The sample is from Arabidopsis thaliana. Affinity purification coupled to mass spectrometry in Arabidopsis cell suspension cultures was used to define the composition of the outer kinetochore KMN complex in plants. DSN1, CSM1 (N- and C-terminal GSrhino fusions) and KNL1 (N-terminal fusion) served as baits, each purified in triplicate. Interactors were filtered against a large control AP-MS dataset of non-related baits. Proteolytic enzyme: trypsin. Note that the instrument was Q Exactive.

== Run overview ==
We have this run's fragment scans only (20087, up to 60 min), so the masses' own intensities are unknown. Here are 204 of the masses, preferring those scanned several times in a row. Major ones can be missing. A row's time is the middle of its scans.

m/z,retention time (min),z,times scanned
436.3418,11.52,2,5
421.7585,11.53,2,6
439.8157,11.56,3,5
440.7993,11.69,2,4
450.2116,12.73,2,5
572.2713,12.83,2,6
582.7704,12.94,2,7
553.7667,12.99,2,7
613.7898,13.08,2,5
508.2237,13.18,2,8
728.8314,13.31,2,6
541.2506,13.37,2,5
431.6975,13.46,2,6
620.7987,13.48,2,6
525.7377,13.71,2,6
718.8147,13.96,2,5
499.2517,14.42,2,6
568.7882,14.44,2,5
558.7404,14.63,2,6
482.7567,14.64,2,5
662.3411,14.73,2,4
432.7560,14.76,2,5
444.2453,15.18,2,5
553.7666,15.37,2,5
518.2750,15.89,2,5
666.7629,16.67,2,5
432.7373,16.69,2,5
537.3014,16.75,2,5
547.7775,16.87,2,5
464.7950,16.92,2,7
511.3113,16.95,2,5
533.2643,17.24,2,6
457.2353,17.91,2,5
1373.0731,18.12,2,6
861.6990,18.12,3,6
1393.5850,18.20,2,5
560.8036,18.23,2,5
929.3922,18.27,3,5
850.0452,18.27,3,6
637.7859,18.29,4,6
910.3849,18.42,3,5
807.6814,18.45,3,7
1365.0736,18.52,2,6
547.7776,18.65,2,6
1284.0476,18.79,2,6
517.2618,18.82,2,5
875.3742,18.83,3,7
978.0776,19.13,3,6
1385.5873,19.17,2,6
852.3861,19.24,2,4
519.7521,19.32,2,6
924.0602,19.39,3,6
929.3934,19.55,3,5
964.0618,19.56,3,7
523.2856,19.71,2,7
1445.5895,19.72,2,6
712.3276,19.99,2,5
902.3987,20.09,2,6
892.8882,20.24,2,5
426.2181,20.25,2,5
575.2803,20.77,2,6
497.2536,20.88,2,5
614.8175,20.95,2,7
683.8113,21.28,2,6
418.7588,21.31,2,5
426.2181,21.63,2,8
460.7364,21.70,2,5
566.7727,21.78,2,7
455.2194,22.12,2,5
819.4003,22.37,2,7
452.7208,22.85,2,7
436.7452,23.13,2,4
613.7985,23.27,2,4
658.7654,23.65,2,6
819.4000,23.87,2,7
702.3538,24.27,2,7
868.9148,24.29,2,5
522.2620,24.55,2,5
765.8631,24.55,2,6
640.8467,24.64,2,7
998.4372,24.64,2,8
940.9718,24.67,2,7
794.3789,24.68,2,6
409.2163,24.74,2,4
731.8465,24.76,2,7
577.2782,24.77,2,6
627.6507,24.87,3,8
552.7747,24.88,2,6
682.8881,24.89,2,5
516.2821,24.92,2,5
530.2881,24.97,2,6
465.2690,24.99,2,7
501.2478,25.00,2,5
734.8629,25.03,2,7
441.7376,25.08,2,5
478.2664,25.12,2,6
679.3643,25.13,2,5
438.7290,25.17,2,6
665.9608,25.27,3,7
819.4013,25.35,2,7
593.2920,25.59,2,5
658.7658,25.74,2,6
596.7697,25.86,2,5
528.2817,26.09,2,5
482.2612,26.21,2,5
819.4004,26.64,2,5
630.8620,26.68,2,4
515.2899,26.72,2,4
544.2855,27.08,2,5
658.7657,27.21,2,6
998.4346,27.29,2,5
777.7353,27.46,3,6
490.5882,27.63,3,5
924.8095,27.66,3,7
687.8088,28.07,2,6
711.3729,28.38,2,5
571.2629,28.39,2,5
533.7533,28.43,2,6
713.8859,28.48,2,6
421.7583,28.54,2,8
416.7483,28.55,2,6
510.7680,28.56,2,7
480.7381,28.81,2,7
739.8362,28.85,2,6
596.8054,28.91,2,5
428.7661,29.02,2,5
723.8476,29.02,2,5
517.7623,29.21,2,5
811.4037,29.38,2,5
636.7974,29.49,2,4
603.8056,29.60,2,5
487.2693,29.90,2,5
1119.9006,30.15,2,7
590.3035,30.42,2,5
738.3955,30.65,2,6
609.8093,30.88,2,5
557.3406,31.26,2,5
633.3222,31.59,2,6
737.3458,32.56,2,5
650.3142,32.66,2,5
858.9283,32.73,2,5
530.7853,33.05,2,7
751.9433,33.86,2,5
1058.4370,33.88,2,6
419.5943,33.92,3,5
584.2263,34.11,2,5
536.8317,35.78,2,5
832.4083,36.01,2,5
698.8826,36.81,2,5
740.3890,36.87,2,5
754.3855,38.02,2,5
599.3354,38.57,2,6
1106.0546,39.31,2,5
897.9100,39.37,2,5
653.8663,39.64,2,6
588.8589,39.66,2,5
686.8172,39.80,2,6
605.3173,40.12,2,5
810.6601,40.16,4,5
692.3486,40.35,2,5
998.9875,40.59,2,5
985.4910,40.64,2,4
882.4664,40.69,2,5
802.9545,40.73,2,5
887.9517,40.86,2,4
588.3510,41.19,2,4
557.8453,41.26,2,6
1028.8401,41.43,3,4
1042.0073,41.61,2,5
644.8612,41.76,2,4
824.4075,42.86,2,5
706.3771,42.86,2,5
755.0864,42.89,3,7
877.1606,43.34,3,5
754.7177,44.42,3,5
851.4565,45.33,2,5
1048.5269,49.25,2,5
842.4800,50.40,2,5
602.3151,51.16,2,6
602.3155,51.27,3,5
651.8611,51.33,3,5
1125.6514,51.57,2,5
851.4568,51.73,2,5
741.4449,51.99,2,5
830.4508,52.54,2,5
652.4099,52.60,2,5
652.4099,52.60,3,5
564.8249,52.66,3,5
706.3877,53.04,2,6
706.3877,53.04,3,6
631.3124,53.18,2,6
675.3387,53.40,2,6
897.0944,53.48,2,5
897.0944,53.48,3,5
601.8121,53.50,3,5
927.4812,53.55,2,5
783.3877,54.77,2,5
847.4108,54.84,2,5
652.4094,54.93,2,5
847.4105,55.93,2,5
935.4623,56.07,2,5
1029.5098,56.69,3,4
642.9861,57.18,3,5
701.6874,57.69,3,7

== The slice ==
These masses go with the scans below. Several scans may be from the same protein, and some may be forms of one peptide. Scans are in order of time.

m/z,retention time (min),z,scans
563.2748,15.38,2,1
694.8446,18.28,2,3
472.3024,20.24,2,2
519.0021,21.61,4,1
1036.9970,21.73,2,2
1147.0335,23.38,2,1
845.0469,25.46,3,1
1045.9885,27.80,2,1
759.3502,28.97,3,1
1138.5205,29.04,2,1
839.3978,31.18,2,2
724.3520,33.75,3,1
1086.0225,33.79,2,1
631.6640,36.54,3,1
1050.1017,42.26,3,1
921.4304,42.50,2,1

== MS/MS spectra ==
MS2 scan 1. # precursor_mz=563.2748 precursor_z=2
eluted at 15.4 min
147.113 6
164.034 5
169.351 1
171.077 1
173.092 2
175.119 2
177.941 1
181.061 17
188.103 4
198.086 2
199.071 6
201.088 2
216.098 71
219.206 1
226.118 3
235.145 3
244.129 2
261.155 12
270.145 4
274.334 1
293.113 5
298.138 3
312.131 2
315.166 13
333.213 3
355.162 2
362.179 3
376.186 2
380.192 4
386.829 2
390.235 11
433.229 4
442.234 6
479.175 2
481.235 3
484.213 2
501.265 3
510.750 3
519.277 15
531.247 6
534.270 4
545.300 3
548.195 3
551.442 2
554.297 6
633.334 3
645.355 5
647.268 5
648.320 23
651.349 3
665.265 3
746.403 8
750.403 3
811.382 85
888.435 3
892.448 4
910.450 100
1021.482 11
Peaks accounted for: {"y1 +K": 147.113, "y3 +SV": 333.213, "y4 +G": 390.235, "y5 +E": 519.277, "y6 +E": 648.320, "y7 +Y": 811.382, "y8 +V": 910.450, "b2 +SQ": 216.098, "b3 +V": 315.166, "y5-H2O": 501.265, "y8-H2O": 892.448, "y9-NH3": 1021.482, "y9-H2O++": 510.750, "b2-H2O": 198.086, "b2-NH3": 199.071, "b3-NH3": 298.138, "a2": 188.103, "int GSV-H2O": 226.118, "int GSV": 244.129, "int YE": 293.113, "int YEEG": 479.175}
Shortlist:
* SQVYEEGSVK [confident]

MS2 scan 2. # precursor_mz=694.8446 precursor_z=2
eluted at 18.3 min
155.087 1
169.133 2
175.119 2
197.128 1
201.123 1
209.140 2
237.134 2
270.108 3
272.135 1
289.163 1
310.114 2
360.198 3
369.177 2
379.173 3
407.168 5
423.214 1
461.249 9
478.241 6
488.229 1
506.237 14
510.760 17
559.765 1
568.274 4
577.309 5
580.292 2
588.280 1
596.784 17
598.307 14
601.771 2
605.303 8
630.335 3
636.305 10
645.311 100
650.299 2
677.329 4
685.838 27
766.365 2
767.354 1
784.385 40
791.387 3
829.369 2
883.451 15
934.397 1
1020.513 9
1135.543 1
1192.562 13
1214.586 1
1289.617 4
Peaks accounted for: {"y1 +R": 175.119, "y2 +N": 289.163, "y3 +A": 360.198, "y4 +T": 461.249, "y5 +H": 598.307, "y6 +W": 784.385, "y7 +V": 883.451, "y8 +H": 1020.513, "y8++": 510.760, "y9 +D": 1135.543, "y9++": 568.274, "y10 +G": 1192.562, "y10++": 596.784, "y11 +P": 1289.617, "y11++": 645.311, "b2 +VP": 197.128, "b4 +GD": 369.177, "b5 +H": 506.237, "b6 +V": 605.303, "b7 +W": 791.387, "b11": 1214.586, "y2-NH3": 272.135, "y5-H2O": 580.292, "y6-H2O": 766.365, "y6-NH3": 767.354, "y9-NH3++": 559.765, "y11-H2O++": 636.305, "b5-H2O": 488.229, "a2": 169.133, "a5": 478.241, "a6": 577.309, "parent-H2O++": 685.838, "int HV-CO": 209.140, "int HV": 237.134, "int PGD": 270.108, "int GDH": 310.114, "int PGDH": 407.168, "int HVW": 423.214}
Shortlist:
* VPGDHVWHTANR [confident]

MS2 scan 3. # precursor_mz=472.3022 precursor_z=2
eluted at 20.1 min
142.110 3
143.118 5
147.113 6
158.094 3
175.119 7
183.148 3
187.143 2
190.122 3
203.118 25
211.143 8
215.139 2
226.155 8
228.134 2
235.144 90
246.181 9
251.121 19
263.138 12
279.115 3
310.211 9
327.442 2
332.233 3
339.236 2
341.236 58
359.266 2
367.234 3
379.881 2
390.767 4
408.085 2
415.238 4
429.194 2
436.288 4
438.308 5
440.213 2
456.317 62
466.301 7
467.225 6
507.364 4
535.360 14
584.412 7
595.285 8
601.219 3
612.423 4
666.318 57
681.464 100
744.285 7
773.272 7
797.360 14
Peaks accounted for: {"y1 +K": 147.113, "y2 +V": 246.181, "y3 +I": 359.266, "y4 +P": 456.317, "y5 +K": 584.412, "y6 +P": 681.464, "y6++": 341.236, "y7++ +V": 390.767, "b2 +YV": 263.138, "y4-H2O": 438.308, "a2": 235.144, "int PI-CO": 183.148, "int PI": 211.143, "int PK": 226.155, "int PIV": 310.211, "int KPI": 339.236, "int PKPI": 436.288, "int PKPIV": 535.360}
Shortlist:
* YVPKPIVK [confident]

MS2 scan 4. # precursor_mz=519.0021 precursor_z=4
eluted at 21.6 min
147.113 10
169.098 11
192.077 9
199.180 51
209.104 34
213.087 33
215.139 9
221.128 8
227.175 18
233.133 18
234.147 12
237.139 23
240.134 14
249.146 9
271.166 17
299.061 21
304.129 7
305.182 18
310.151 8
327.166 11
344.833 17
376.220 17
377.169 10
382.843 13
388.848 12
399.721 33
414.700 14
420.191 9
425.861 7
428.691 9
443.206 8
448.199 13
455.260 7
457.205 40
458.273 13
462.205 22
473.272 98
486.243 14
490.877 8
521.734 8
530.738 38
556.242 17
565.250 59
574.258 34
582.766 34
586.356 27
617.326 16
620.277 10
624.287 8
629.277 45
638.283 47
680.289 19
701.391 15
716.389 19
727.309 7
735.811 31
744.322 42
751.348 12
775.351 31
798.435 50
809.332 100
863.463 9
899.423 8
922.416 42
Peaks accounted for: {"y1 +K": 147.113, "y2 +S": 234.147, "y3 +A": 305.182, "y4 +A": 376.220, "y5 +P": 473.272, "y5++": 237.139, "y6 +L": 586.356, "y8 +PD": 798.435, "y8++": 399.721, "b2 +AH": 209.104, "b3 +T": 310.151, "b8++": 428.691, "b9++ +G": 457.205, "b10++ +F": 530.738, "b11++ +S": 574.258, "b12++ +Q": 638.283, "b12+++": 425.861, "b14++ +PD": 744.322, "y5-H2O": 455.260, "b9-H2O++": 448.199, "b10-H2O++": 521.734, "b11-H2O++": 565.250, "b12-H2O++": 629.277, "b14-NH3++": 735.811, "int PA": 169.098, "int PD": 213.087, "int PAA": 240.134, "int PAAS": 327.166, "int GFSQ": 420.191}
Shortlist:
* AHTQHSGHGFSQPDLPAASK [confident]

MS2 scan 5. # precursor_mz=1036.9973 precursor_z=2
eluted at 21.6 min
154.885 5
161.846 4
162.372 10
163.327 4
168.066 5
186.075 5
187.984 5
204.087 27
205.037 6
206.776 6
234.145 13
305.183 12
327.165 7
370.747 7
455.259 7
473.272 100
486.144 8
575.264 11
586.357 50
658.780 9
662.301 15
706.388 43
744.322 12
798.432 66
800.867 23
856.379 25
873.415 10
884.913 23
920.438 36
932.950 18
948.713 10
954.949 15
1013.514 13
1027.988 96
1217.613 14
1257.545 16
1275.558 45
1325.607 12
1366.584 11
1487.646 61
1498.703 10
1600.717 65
The same neutral mass as scan 4, at another charge and at about the same time. Shared peaks include that scan's b14++, y2, y3, y5, y6 and y8.
Peaks accounted for: {"y2 +SK": 234.145, "y3 +A": 305.183, "y5 +PA": 473.272, "y6 +L": 586.357, "y8 +PD": 798.432, "y10 +SQ": 1013.514, "y12 +GF": 1217.613, "y15 +SGH": 1498.703, "y18++ +TQH": 932.950, "b5": 575.264, "b6 +S": 662.301, "b8 +GH": 856.379, "b12": 1275.558, "b14 +PD": 1487.646, "b14++": 744.322, "b15 +L": 1600.717, "b15++": 800.867, "b17++ +PA": 884.913, "b18++ +A": 920.438, "y5-H2O": 455.259, "y17-H2O++": 873.415, "b12-H2O": 1257.545, "b19-H2O++": 954.949, "parent-H2O++": 1027.988, "int PAAS": 327.165}
Shortlist:
* AHTQHSGHGFSQPDLPAASK [confident]

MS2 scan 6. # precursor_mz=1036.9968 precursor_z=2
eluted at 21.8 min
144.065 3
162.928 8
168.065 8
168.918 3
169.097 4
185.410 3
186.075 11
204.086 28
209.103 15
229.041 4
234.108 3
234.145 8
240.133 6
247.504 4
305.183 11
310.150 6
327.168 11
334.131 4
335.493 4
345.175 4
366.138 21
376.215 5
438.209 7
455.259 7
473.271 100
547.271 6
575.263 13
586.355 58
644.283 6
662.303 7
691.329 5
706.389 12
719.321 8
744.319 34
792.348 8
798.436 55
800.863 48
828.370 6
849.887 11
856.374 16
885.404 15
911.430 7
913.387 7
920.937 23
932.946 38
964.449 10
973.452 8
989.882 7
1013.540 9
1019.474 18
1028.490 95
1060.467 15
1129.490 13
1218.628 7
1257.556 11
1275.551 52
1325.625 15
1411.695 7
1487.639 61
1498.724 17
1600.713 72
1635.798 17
The same neutral mass as scan 4, in a different charge state and at about the same time. Recurring here: scan 4's b3, b14++, y2, y3, y4, y5, y6 and y8.
Peaks accounted for: {"y2 +SK": 234.145, "y3 +A": 305.183, "y4 +A": 376.215, "y5 +P": 473.271, "y6 +L": 586.355, "y8 +PD": 798.436, "y10 +SQ": 1013.540, "y14": 1411.695, "y15 +S": 1498.724, "y16 +H": 1635.798, "y18++ +TQ": 932.946, "b2 +AH": 209.103, "b3 +T": 310.150, "b4 +Q": 438.209, "b5 +H": 575.263, "b6 +S": 662.303, "b7 +G": 719.321, "b8 +H": 856.374, "b9 +G": 913.387, "b10 +F": 1060.467, "b12 +SQ": 1275.551, "b14 +PD": 1487.639, "b14++": 744.319, "b15 +L": 1600.713, "b15++": 800.863, "y5-H2O": 455.259, "b6-H2O": 644.283, "b11-H2O": 1129.490, "b12-H2O": 1257.556, "b15-NH3++": 792.348, "b18-H2O++": 911.430, "a5": 547.271, "a7": 691.329, "a9": 885.404, "parent-NH3++": 1028.490, "int PA": 169.097, "int PAA": 240.133, "int PAAS": 327.168}
Shortlist:
* AHTQHSGHGFSQPDLPAASK [confident]

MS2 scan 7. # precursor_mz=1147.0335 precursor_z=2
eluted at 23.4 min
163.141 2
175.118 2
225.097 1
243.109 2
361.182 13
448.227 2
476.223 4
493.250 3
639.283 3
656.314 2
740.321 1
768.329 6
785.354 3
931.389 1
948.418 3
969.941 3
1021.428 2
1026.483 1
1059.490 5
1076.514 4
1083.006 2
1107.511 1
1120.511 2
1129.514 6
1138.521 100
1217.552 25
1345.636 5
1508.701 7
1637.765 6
Peaks accounted for: {"y1 +R": 175.118, "y3 +GE": 361.182, "y6 +TYD": 740.321, "y9 +GSH": 1021.428, "y10 +V": 1120.511, "y11 +P": 1217.552, "y12 +K": 1345.636, "y13 +Y": 1508.701, "y14 +E": 1637.765, "y18++": 1083.006, "b2 +QN": 243.109, "b4 +LH": 493.250, "b5 +Y": 656.314, "b6 +E": 785.354, "b7 +Y": 948.418, "b8 +K": 1076.514, "b2-H2O": 225.097, "b4-NH3": 476.223, "b6-NH3": 768.329, "b7-NH3": 931.389, "b8-NH3": 1059.490, "parent-NH3++": 1138.521}
Shortlist:
* QNLHYEYKPVGSHTYDGER [confident]

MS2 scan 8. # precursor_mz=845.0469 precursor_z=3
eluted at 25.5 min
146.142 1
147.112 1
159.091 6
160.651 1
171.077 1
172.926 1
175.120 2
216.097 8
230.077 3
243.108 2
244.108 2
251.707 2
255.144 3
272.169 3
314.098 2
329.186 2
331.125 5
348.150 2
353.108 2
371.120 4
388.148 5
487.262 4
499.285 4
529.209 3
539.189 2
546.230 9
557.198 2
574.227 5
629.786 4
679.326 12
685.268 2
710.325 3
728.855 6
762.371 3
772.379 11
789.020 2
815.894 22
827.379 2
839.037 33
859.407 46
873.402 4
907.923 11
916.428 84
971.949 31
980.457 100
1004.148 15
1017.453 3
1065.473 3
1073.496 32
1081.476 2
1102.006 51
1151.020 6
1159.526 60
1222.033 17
Peaks accounted for: {"y1 +R": 175.120, "y2 +P": 272.169, "y4 +SQ": 487.262, "y7 +EQE": 873.402, "y10++ +NRD": 629.786, "y11++ +V": 679.326, "y12++ +V": 728.855, "y13++ +S": 772.379, "y14++ +S": 815.894, "y15++ +S": 859.407, "y16++ +N": 916.428, "y17++ +Q": 980.457, "y18++ +W": 1073.496, "y19++ +G": 1102.006, "y20++ +D": 1159.526, "b2 +TN": 216.097, "b3 +D": 331.125, "b4 +G": 388.148, "b5 +W": 574.227, "y2-NH3": 255.144, "y16-NH3++": 907.923, "y17-NH3++": 971.949, "y20-NH3++": 1151.020, "b3-NH3": 314.098, "b4-NH3": 371.120, "b5-NH3": 557.198, "b6-NH3": 685.268, "a5": 546.230, "parent-H2O+++": 839.037, "int ND": 230.077, "int QN": 243.108, "int GW": 244.108, "W immonium": 159.091}
Shortlist:
* TNDGWQNSSSVVNRDEQESQPR [confident]

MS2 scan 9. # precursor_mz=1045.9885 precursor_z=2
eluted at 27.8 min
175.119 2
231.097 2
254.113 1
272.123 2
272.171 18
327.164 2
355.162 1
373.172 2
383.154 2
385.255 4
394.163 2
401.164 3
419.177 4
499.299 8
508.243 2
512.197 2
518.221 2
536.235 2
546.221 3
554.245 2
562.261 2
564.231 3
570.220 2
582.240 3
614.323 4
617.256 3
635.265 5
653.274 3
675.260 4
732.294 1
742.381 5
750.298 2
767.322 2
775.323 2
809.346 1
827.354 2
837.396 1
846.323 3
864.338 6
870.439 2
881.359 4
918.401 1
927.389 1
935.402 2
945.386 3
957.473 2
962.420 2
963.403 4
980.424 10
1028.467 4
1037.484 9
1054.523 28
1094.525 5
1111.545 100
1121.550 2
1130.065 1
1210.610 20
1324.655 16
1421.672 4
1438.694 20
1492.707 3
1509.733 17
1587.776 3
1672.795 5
Peaks accounted for: {"y1 +R": 175.119, "y2 +P": 272.171, "y3 +L": 385.255, "y4 +N": 499.299, "y5 +D": 614.323, "y6 +Q": 742.381, "y7 +Q": 870.439, "y8 +S": 957.473, "y9 +P": 1054.523, "y10 +G": 1111.545, "y11 +V": 1210.610, "y12 +N": 1324.655, "y13 +N": 1438.694, "y14 +A": 1509.733, "y15 +Y": 1672.795, "b4": 419.177, "b5 +Y": 582.240, "b6 +A": 653.274, "b7 +N": 767.322, "b8 +N": 881.359, "b9 +V": 980.424, "y10-NH3": 1094.525, "y13-NH3": 1421.672, "y14-NH3": 1492.707, "b3-H2O": 272.123, "b4-H2O": 401.164, "b5-H2O": 564.231, "b6-H2O": 635.265, "b7-NH3": 750.298, "b8-NH3": 864.338, "b9-H2O": 962.420, "b9-NH3": 963.403, "a5": 554.245, "int TE": 231.097, "int TEY": 394.163}
Shortlist:
* TSTEYANNVGPSQQDNLPR [confident]

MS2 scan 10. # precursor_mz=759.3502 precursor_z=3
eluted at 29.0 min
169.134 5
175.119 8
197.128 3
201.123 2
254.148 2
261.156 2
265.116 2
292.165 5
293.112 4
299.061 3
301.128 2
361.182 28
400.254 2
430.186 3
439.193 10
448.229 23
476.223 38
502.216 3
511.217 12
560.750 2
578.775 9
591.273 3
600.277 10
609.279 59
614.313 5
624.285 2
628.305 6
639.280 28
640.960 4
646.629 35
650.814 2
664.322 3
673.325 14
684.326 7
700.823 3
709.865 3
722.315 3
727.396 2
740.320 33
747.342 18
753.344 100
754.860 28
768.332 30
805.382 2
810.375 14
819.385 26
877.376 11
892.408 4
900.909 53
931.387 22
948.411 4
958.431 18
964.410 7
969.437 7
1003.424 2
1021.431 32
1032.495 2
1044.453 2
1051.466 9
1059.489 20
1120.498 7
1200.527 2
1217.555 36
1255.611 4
Compared with scan 7, this peptide measures about 17.02 Da lighter. Shared peaks include scan 7's y1, y3, y6, y9, y10 and y11. Moved by the same mass: scan 7's b4 to 476.223, b5 to 639.280, b6 to 768.332, b7 to 931.387, b8 to 1059.489.
Peaks accounted for: {"y1 +R": 175.119, "y3 +GE": 361.182, "y6 +TYD": 740.320, "y7 +H": 877.376, "y7++": 439.193, "y8 +S": 964.410, "y9 +G": 1021.431, "y9++": 511.217, "y10 +V": 1120.498, "y10++": 560.750, "y11 +P": 1217.555, "y11++": 609.279, "y12++ +K": 673.325, "y13++ +Y": 754.860, "y16++ +HYE": 969.437, "y16+++": 646.629, "y17+++ +L": 684.326, "b4": 476.223, "b5 +Y": 639.280, "b6 +E": 768.332, "b7 +Y": 931.387, "b8 +K": 1059.489, "b9++ +P": 578.775, "b10 +V": 1255.611, "b10++": 628.305, "b14++": 819.385, "b15++ +Y": 900.909, "b16++ +D": 958.431, "b18++ +GE": 1051.466, "y6-H2O": 722.315, "y7-H2O++": 430.186, "y9-H2O": 1003.424, "y9-H2O++": 502.216, "y11-NH3": 1200.527, "y11-H2O++": 600.277, "y12-H2O++": 664.322, "b14-H2O++": 810.375, "b15-NH3++": 892.408, "a4": 448.229, "parent-H2O+++": 753.344, "int PV-CO": 169.134, "int PV": 197.128, "int PVG": 254.148, "int TY": 265.116, "int YK": 292.165, "int YE": 293.112, "int HY": 301.128}
Shortlist:
* [-17.0265]-QNLHYEYKPVGSHTYDGER [confident]

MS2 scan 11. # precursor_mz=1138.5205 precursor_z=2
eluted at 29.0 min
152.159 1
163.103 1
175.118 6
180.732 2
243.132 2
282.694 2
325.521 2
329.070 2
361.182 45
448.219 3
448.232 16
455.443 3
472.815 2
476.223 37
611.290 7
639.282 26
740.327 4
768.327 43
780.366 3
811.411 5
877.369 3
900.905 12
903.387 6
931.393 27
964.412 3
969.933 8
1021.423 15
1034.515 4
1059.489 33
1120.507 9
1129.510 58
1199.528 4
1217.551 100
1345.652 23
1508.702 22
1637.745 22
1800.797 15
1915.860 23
The same neutral mass as scan 10, in a different charge state and at about the same time. Recurring here: scan 10's y1, y3, y6, y7, y8, y9, y10 and y11.
Peaks accounted for: {"y1 +R": 175.118, "y3 +GE": 361.182, "y6 +TYD": 740.327, "y7 +H": 877.369, "y8 +S": 964.412, "y9 +G": 1021.423, "y10 +V": 1120.507, "y11 +P": 1217.551, "y12 +K": 1345.652, "y13 +Y": 1508.702, "y15 +YE": 1800.797, "b4": 476.223, "b5 +Y": 639.282, "b6 +E": 768.327, "b7 +Y": 931.393, "b8 +K": 1059.489, "b14": 1637.745, "b15++ +Y": 900.905, "b16 +D": 1915.860, "y11-H2O": 1199.528, "a4": 448.232, "a5": 611.290, "parent-H2O++": 1129.510}
Shortlist:
* [-17.0265]-QNLHYEYKPVGSHTYDGER [confident]

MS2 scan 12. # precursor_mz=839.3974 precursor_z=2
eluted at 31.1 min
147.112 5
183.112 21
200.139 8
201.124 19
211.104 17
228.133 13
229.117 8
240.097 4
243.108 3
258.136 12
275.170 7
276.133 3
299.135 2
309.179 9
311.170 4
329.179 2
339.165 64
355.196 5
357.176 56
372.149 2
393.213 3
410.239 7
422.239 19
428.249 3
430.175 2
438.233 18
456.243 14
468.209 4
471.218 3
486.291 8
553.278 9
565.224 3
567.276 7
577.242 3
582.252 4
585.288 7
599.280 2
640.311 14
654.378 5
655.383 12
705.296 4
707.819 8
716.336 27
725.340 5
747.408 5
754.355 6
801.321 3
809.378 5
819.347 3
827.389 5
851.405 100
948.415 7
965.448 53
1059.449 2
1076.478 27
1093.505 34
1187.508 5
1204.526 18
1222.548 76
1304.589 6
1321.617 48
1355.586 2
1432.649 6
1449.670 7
Peaks accounted for: {"y1 +K": 147.112, "y2 +Q": 275.170, "y3 +F": 422.239, "y4 +M": 553.278, "y5 +S": 640.311, "y6 +N": 754.355, "y7 +P": 851.405, "y8 +N": 965.448, "y9 +Q": 1093.505, "y10 +E": 1222.548, "y11 +V": 1321.617, "y12 +Q": 1449.670, "y12++": 725.340, "b2 +EV": 229.117, "b3 +Q": 357.176, "b4 +V": 456.243, "b5 +E": 585.288, "b7 +QN": 827.389, "y8-NH3": 948.415, "y9-NH3": 1076.478, "y10-H2O": 1204.526, "y11-NH3": 1304.589, "y12-NH3": 1432.649, "y12-H2O++": 716.336, "b2-H2O": 211.104, "b3-H2O": 339.165, "b4-H2O": 438.233, "b5-H2O": 567.276, "b7-H2O": 809.378, "a2": 201.124, "a3": 329.179, "a4": 428.249, "int VQ-CO": 200.139, "int VQ": 228.133, "int QN": 243.108, "int FQ": 276.133, "int PNS": 299.135, "int EQN": 372.149, "int PNSM": 430.175, "int VEQN": 471.218, "int PNSMF": 577.242, "int PNSMFQ": 705.296}
Shortlist:
* EVQVEQNPNSMFQK [confident]

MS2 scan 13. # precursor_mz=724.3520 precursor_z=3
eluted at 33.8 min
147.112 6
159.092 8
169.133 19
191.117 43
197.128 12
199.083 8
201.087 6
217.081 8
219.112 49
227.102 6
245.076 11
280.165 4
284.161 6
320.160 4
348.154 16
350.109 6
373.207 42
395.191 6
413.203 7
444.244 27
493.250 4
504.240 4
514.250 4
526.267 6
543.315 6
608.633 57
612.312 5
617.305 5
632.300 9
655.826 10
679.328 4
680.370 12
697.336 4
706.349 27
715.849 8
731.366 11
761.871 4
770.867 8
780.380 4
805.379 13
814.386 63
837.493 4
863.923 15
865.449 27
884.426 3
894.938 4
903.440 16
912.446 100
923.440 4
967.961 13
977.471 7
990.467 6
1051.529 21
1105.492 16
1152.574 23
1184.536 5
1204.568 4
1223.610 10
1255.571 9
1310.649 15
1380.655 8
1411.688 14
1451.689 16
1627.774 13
Peaks accounted for: {"y1 +K": 147.112, "y3 +PE": 373.207, "y4 +A": 444.244, "y5 +V": 543.315, "y6 +H": 680.370, "y8 +GQ": 865.449, "y9 +W": 1051.529, "y9++": 526.267, "y10 +T": 1152.574, "y11 +A": 1223.610, "y11++": 612.312, "y12 +S": 1310.649, "y12++": 655.826, "y13 +T": 1411.688, "y13++": 706.349, "y14++ +E": 770.867, "y15 +S": 1627.774, "y15++": 814.386, "y16++ +V": 863.923, "y17++ +P": 912.446, "y17+++": 608.633, "b2 +FA": 219.112, "b3 +E": 348.154, "y14-H2O++": 761.871, "y15-H2O++": 805.379, "y17-H2O++": 903.440, "y18-H2O++": 967.961, "a2": 191.117, "a3": 320.160, "int PV-CO": 169.133, "int PV": 197.128, "int AE": 201.087, "int SE": 217.081, "int EP": 227.102, "int PVS": 284.161, "int EPVS": 413.203, "int PVSET": 514.250, "W immonium": 159.092}
Shortlist:
* FAEPVSETSATWGQHVAPEK [confident]
Likely also present: DEVDQMVQEAER/2 at m/z 724.82, with b2 245.076, y4 504.240, y5 632.300, y6 731.366, y8 990.467, y9 1105.492

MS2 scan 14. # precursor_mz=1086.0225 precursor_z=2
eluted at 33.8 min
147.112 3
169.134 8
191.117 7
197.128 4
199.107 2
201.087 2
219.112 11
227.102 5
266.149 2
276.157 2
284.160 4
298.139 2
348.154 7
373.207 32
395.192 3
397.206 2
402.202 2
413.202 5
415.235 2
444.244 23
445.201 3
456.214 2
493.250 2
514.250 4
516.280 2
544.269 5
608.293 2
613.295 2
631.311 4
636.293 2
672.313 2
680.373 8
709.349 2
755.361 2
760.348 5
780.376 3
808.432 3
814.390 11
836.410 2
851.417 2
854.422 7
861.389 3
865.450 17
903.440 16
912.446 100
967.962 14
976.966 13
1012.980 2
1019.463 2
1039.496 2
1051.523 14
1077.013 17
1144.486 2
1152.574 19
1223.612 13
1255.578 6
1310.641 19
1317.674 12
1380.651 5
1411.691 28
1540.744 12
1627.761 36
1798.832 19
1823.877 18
The same neutral mass as scan 13, in a different charge state and at about the same time. Shared peaks include that scan's y9, y10, y11, y12, y13, y15, y15++ and y17++.
Peaks accounted for: {"y1 +K": 147.112, "y2 +E": 276.157, "y3 +P": 373.207, "y4 +A": 444.244, "y6 +HV": 680.373, "y7 +Q": 808.432, "y8 +G": 865.450, "y9 +W": 1051.523, "y10 +T": 1152.574, "y11 +A": 1223.612, "y12 +S": 1310.641, "y13 +T": 1411.691, "y14 +E": 1540.744, "y15 +S": 1627.761, "y15++": 814.390, "y17 +PV": 1823.877, "y17++": 912.446, "y18++ +E": 976.966, "b2 +FA": 219.112, "b3 +E": 348.154, "b4 +P": 445.201, "b5 +V": 544.269, "b6 +S": 631.311, "b7 +E": 760.348, "b8 +T": 861.389, "b10 +SA": 1019.463, "b17": 1798.832, "y17-H2O++": 903.440, "y18-H2O++": 967.962, "b6-H2O": 613.295, "a2": 191.117, "a5": 516.280, "parent-H2O++": 1077.013, "int PV-CO": 169.134, "int PV": 197.128, "int EP-CO": 199.107, "int AE": 201.087, "int EP": 227.102, "int PVS-H2O": 266.149, "int PVS": 284.160, "int AEP": 298.139, "int AEPV": 397.206, "int EPVS": 413.202, "int PVSET": 514.250}
Shortlist:
* FAEPVSETSATWGQHVAPEK [confident]

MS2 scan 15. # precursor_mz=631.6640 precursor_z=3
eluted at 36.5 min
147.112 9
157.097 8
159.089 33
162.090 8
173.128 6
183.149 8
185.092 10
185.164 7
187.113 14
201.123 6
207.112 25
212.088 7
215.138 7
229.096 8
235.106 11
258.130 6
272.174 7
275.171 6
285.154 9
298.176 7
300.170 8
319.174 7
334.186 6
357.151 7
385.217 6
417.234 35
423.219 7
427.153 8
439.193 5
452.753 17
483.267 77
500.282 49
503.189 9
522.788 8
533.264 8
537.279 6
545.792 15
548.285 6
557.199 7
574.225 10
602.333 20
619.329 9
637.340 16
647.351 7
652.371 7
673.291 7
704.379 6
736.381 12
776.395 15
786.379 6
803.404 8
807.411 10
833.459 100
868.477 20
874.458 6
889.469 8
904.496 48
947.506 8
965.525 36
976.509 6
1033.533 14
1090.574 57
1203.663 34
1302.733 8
Peaks accounted for: {"y1 +K": 147.112, "y2 +Q": 275.171, "y4 +PQ": 500.282, "y5 +H": 637.340, "y5++": 319.174, "y7 +PV": 833.459, "y7++": 417.234, "y8 +A": 904.496, "y8++": 452.753, "y9 +W": 1090.574, "y9++": 545.792, "y10 +I": 1203.663, "y10++": 602.333, "y11 +V": 1302.733, "b2 +FS": 235.106, "b8": 803.404, "y3-H2O": 385.217, "y9-NH3++": 537.279, "b5-NH3": 503.189, "b6-NH3": 574.225, "b7-NH3": 673.291, "b8-NH3": 786.379, "a2": 207.112, "int IW-CO": 272.174, "int NAV": 285.154, "int IW": 300.170, "int PVH": 334.186, "int GNNA": 357.151, "W immonium": 159.089}
Shortlist:
* FSGNNAVIWAPVHPQQK [confident]

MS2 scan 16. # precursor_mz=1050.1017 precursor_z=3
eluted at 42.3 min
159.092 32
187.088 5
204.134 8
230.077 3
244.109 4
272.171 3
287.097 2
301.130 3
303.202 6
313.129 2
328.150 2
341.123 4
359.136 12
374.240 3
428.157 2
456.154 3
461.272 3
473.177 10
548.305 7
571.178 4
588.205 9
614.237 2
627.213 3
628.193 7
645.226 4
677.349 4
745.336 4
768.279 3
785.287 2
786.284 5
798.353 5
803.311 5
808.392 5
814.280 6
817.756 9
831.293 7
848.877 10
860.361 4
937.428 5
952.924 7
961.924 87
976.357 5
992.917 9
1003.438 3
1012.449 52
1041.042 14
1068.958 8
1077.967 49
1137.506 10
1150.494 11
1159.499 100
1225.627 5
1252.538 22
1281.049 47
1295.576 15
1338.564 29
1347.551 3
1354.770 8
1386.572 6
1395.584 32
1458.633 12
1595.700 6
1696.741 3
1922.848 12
Peaks accounted for: {"y2 +GK": 204.134, "y3 +V": 303.202, "y4 +A": 374.240, "y5 +S": 461.272, "y6 +S": 548.305, "y7 +E": 677.349, "y8 +M": 808.392, "y9 +E": 937.428, "y11 +AE": 1137.506, "y13 +SA": 1295.576, "y14 +Y": 1458.633, "y15 +H": 1595.700, "y15++": 798.353, "y16 +T": 1696.741, "y16++": 848.877, "y18 +PE": 1922.848, "y18++": 961.924, "y19++ +T": 1012.449, "y20++ +M": 1077.967, "y21++ +Y": 1159.499, "y22++ +W": 1252.538, "y23++ +G": 1281.049, "y24++ +D": 1338.564, "y25++ +N": 1395.584, "b3 +DGW": 359.136, "b4 +N": 473.177, "b5 +D": 588.205, "b6 +G": 645.226, "y18-H2O++": 952.924, "y19-H2O++": 1003.438, "y20-H2O++": 1068.958, "y21-H2O++": 1150.494, "y25-H2O++": 1386.572, "b3-H2O": 341.123, "b4-NH3": 456.154, "b5-NH3": 571.178, "b6-H2O": 627.213, "b6-NH3": 628.193, "b7-NH3": 814.280, "b8-H2O": 976.357, "int ND": 230.077, "int GW": 244.109, "int NDG": 287.097, "int WN": 301.130, "int TPE": 328.150, "W immonium": 159.092}
Shortlist:
* DGWNDGWYMTPETHYSAAEEMESSAVGK [confident]

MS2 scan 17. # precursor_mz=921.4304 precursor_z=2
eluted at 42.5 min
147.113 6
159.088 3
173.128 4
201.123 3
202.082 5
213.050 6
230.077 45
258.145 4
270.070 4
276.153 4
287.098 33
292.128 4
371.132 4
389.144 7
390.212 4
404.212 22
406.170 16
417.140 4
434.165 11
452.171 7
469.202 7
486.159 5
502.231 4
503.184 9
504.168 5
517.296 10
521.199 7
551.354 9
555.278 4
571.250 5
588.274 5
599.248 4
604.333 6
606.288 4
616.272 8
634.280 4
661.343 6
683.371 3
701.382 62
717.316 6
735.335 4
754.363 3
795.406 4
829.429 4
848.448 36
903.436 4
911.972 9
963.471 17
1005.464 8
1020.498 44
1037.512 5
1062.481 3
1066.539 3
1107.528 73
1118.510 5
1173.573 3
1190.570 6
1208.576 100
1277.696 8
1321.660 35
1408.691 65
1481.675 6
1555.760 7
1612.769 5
Peaks accounted for: {"y1 +K": 147.113, "y2 +E": 276.153, "y4 +GA": 404.212, "y5 +L": 517.296, "y6 +S": 604.333, "y7 +P": 701.382, "y8 +F": 848.448, "y9 +D": 963.471, "y10 +G": 1020.498, "y11 +S": 1107.528, "y12 +T": 1208.576, "y13 +L": 1321.660, "y14 +S": 1408.691, "y15 +F": 1555.760, "y16 +G": 1612.769, "b2 +ND": 230.077, "b3 +G": 287.098, "b4 +F": 434.165, "b5 +S": 521.199, "b6 +L": 634.280, "b7 +T": 735.335, "y2-H2O": 258.145, "y7-H2O": 683.371, "y12-H2O": 1190.570, "b2-NH3": 213.050, "b3-NH3": 270.070, "b4-NH3": 417.140, "b5-H2O": 503.184, "b5-NH3": 504.168, "b6-H2O": 616.272, "b7-H2O": 717.316, "a2": 202.082, "a4": 406.170, "a6": 606.288, "int SL-CO": 173.128, "int SL": 201.123, "int GFS": 292.128, "int PSLGAE": 555.278}
Shortlist:
* NDGFSLTSGDFPSLGAEK [confident]

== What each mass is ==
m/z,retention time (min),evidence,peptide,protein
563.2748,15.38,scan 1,SQVYEEGSVK,a variant or close relative of MOS1
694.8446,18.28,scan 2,VPGDHVWHTANR,MOS1
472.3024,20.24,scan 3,YVPKPIVK,MOS1
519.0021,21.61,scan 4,AHTQHSGHGFSQPDLPAASK,MOS1
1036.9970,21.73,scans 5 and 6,AHTQHSGHGFSQPDLPAASK,MOS1
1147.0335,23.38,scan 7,QNLHYEYKPVGSHTYDGER,MOS1
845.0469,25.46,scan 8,TNDGWQNSSSVVNRDEQESQPR,MOS1
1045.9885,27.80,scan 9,TSTEYANNVGPSQQDNLPR,MOS1
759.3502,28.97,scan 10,[-17.0265]-QNLHYEYKPVGSHTYDGER,MOS1
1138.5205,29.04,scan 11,[-17.0265]-QNLHYEYKPVGSHTYDGER,MOS1
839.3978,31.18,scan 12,EVQVEQNPNSMFQK,MOS1
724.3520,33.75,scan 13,FAEPVSETSATWGQHVAPEK,MOS1
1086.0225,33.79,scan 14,FAEPVSETSATWGQHVAPEK,MOS1
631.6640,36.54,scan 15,FSGNNAVIWAPVHPQQK,MOS1
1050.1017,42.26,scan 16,DGWNDGWYMTPETHYSAAEEMESSAVGK,MOS1
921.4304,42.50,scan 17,NDGFSLTSGDFPSLGAEK,MOS1

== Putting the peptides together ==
- Scans 1, 2, 3, 4, 5, 6, 7, 8, 9, 10, 11, 12, 13, 14, 15, 16 and 17: 12 peptides of Protein MODIFIER OF SNC1 1 (MOS1, Q9SB63) or of its close relatives.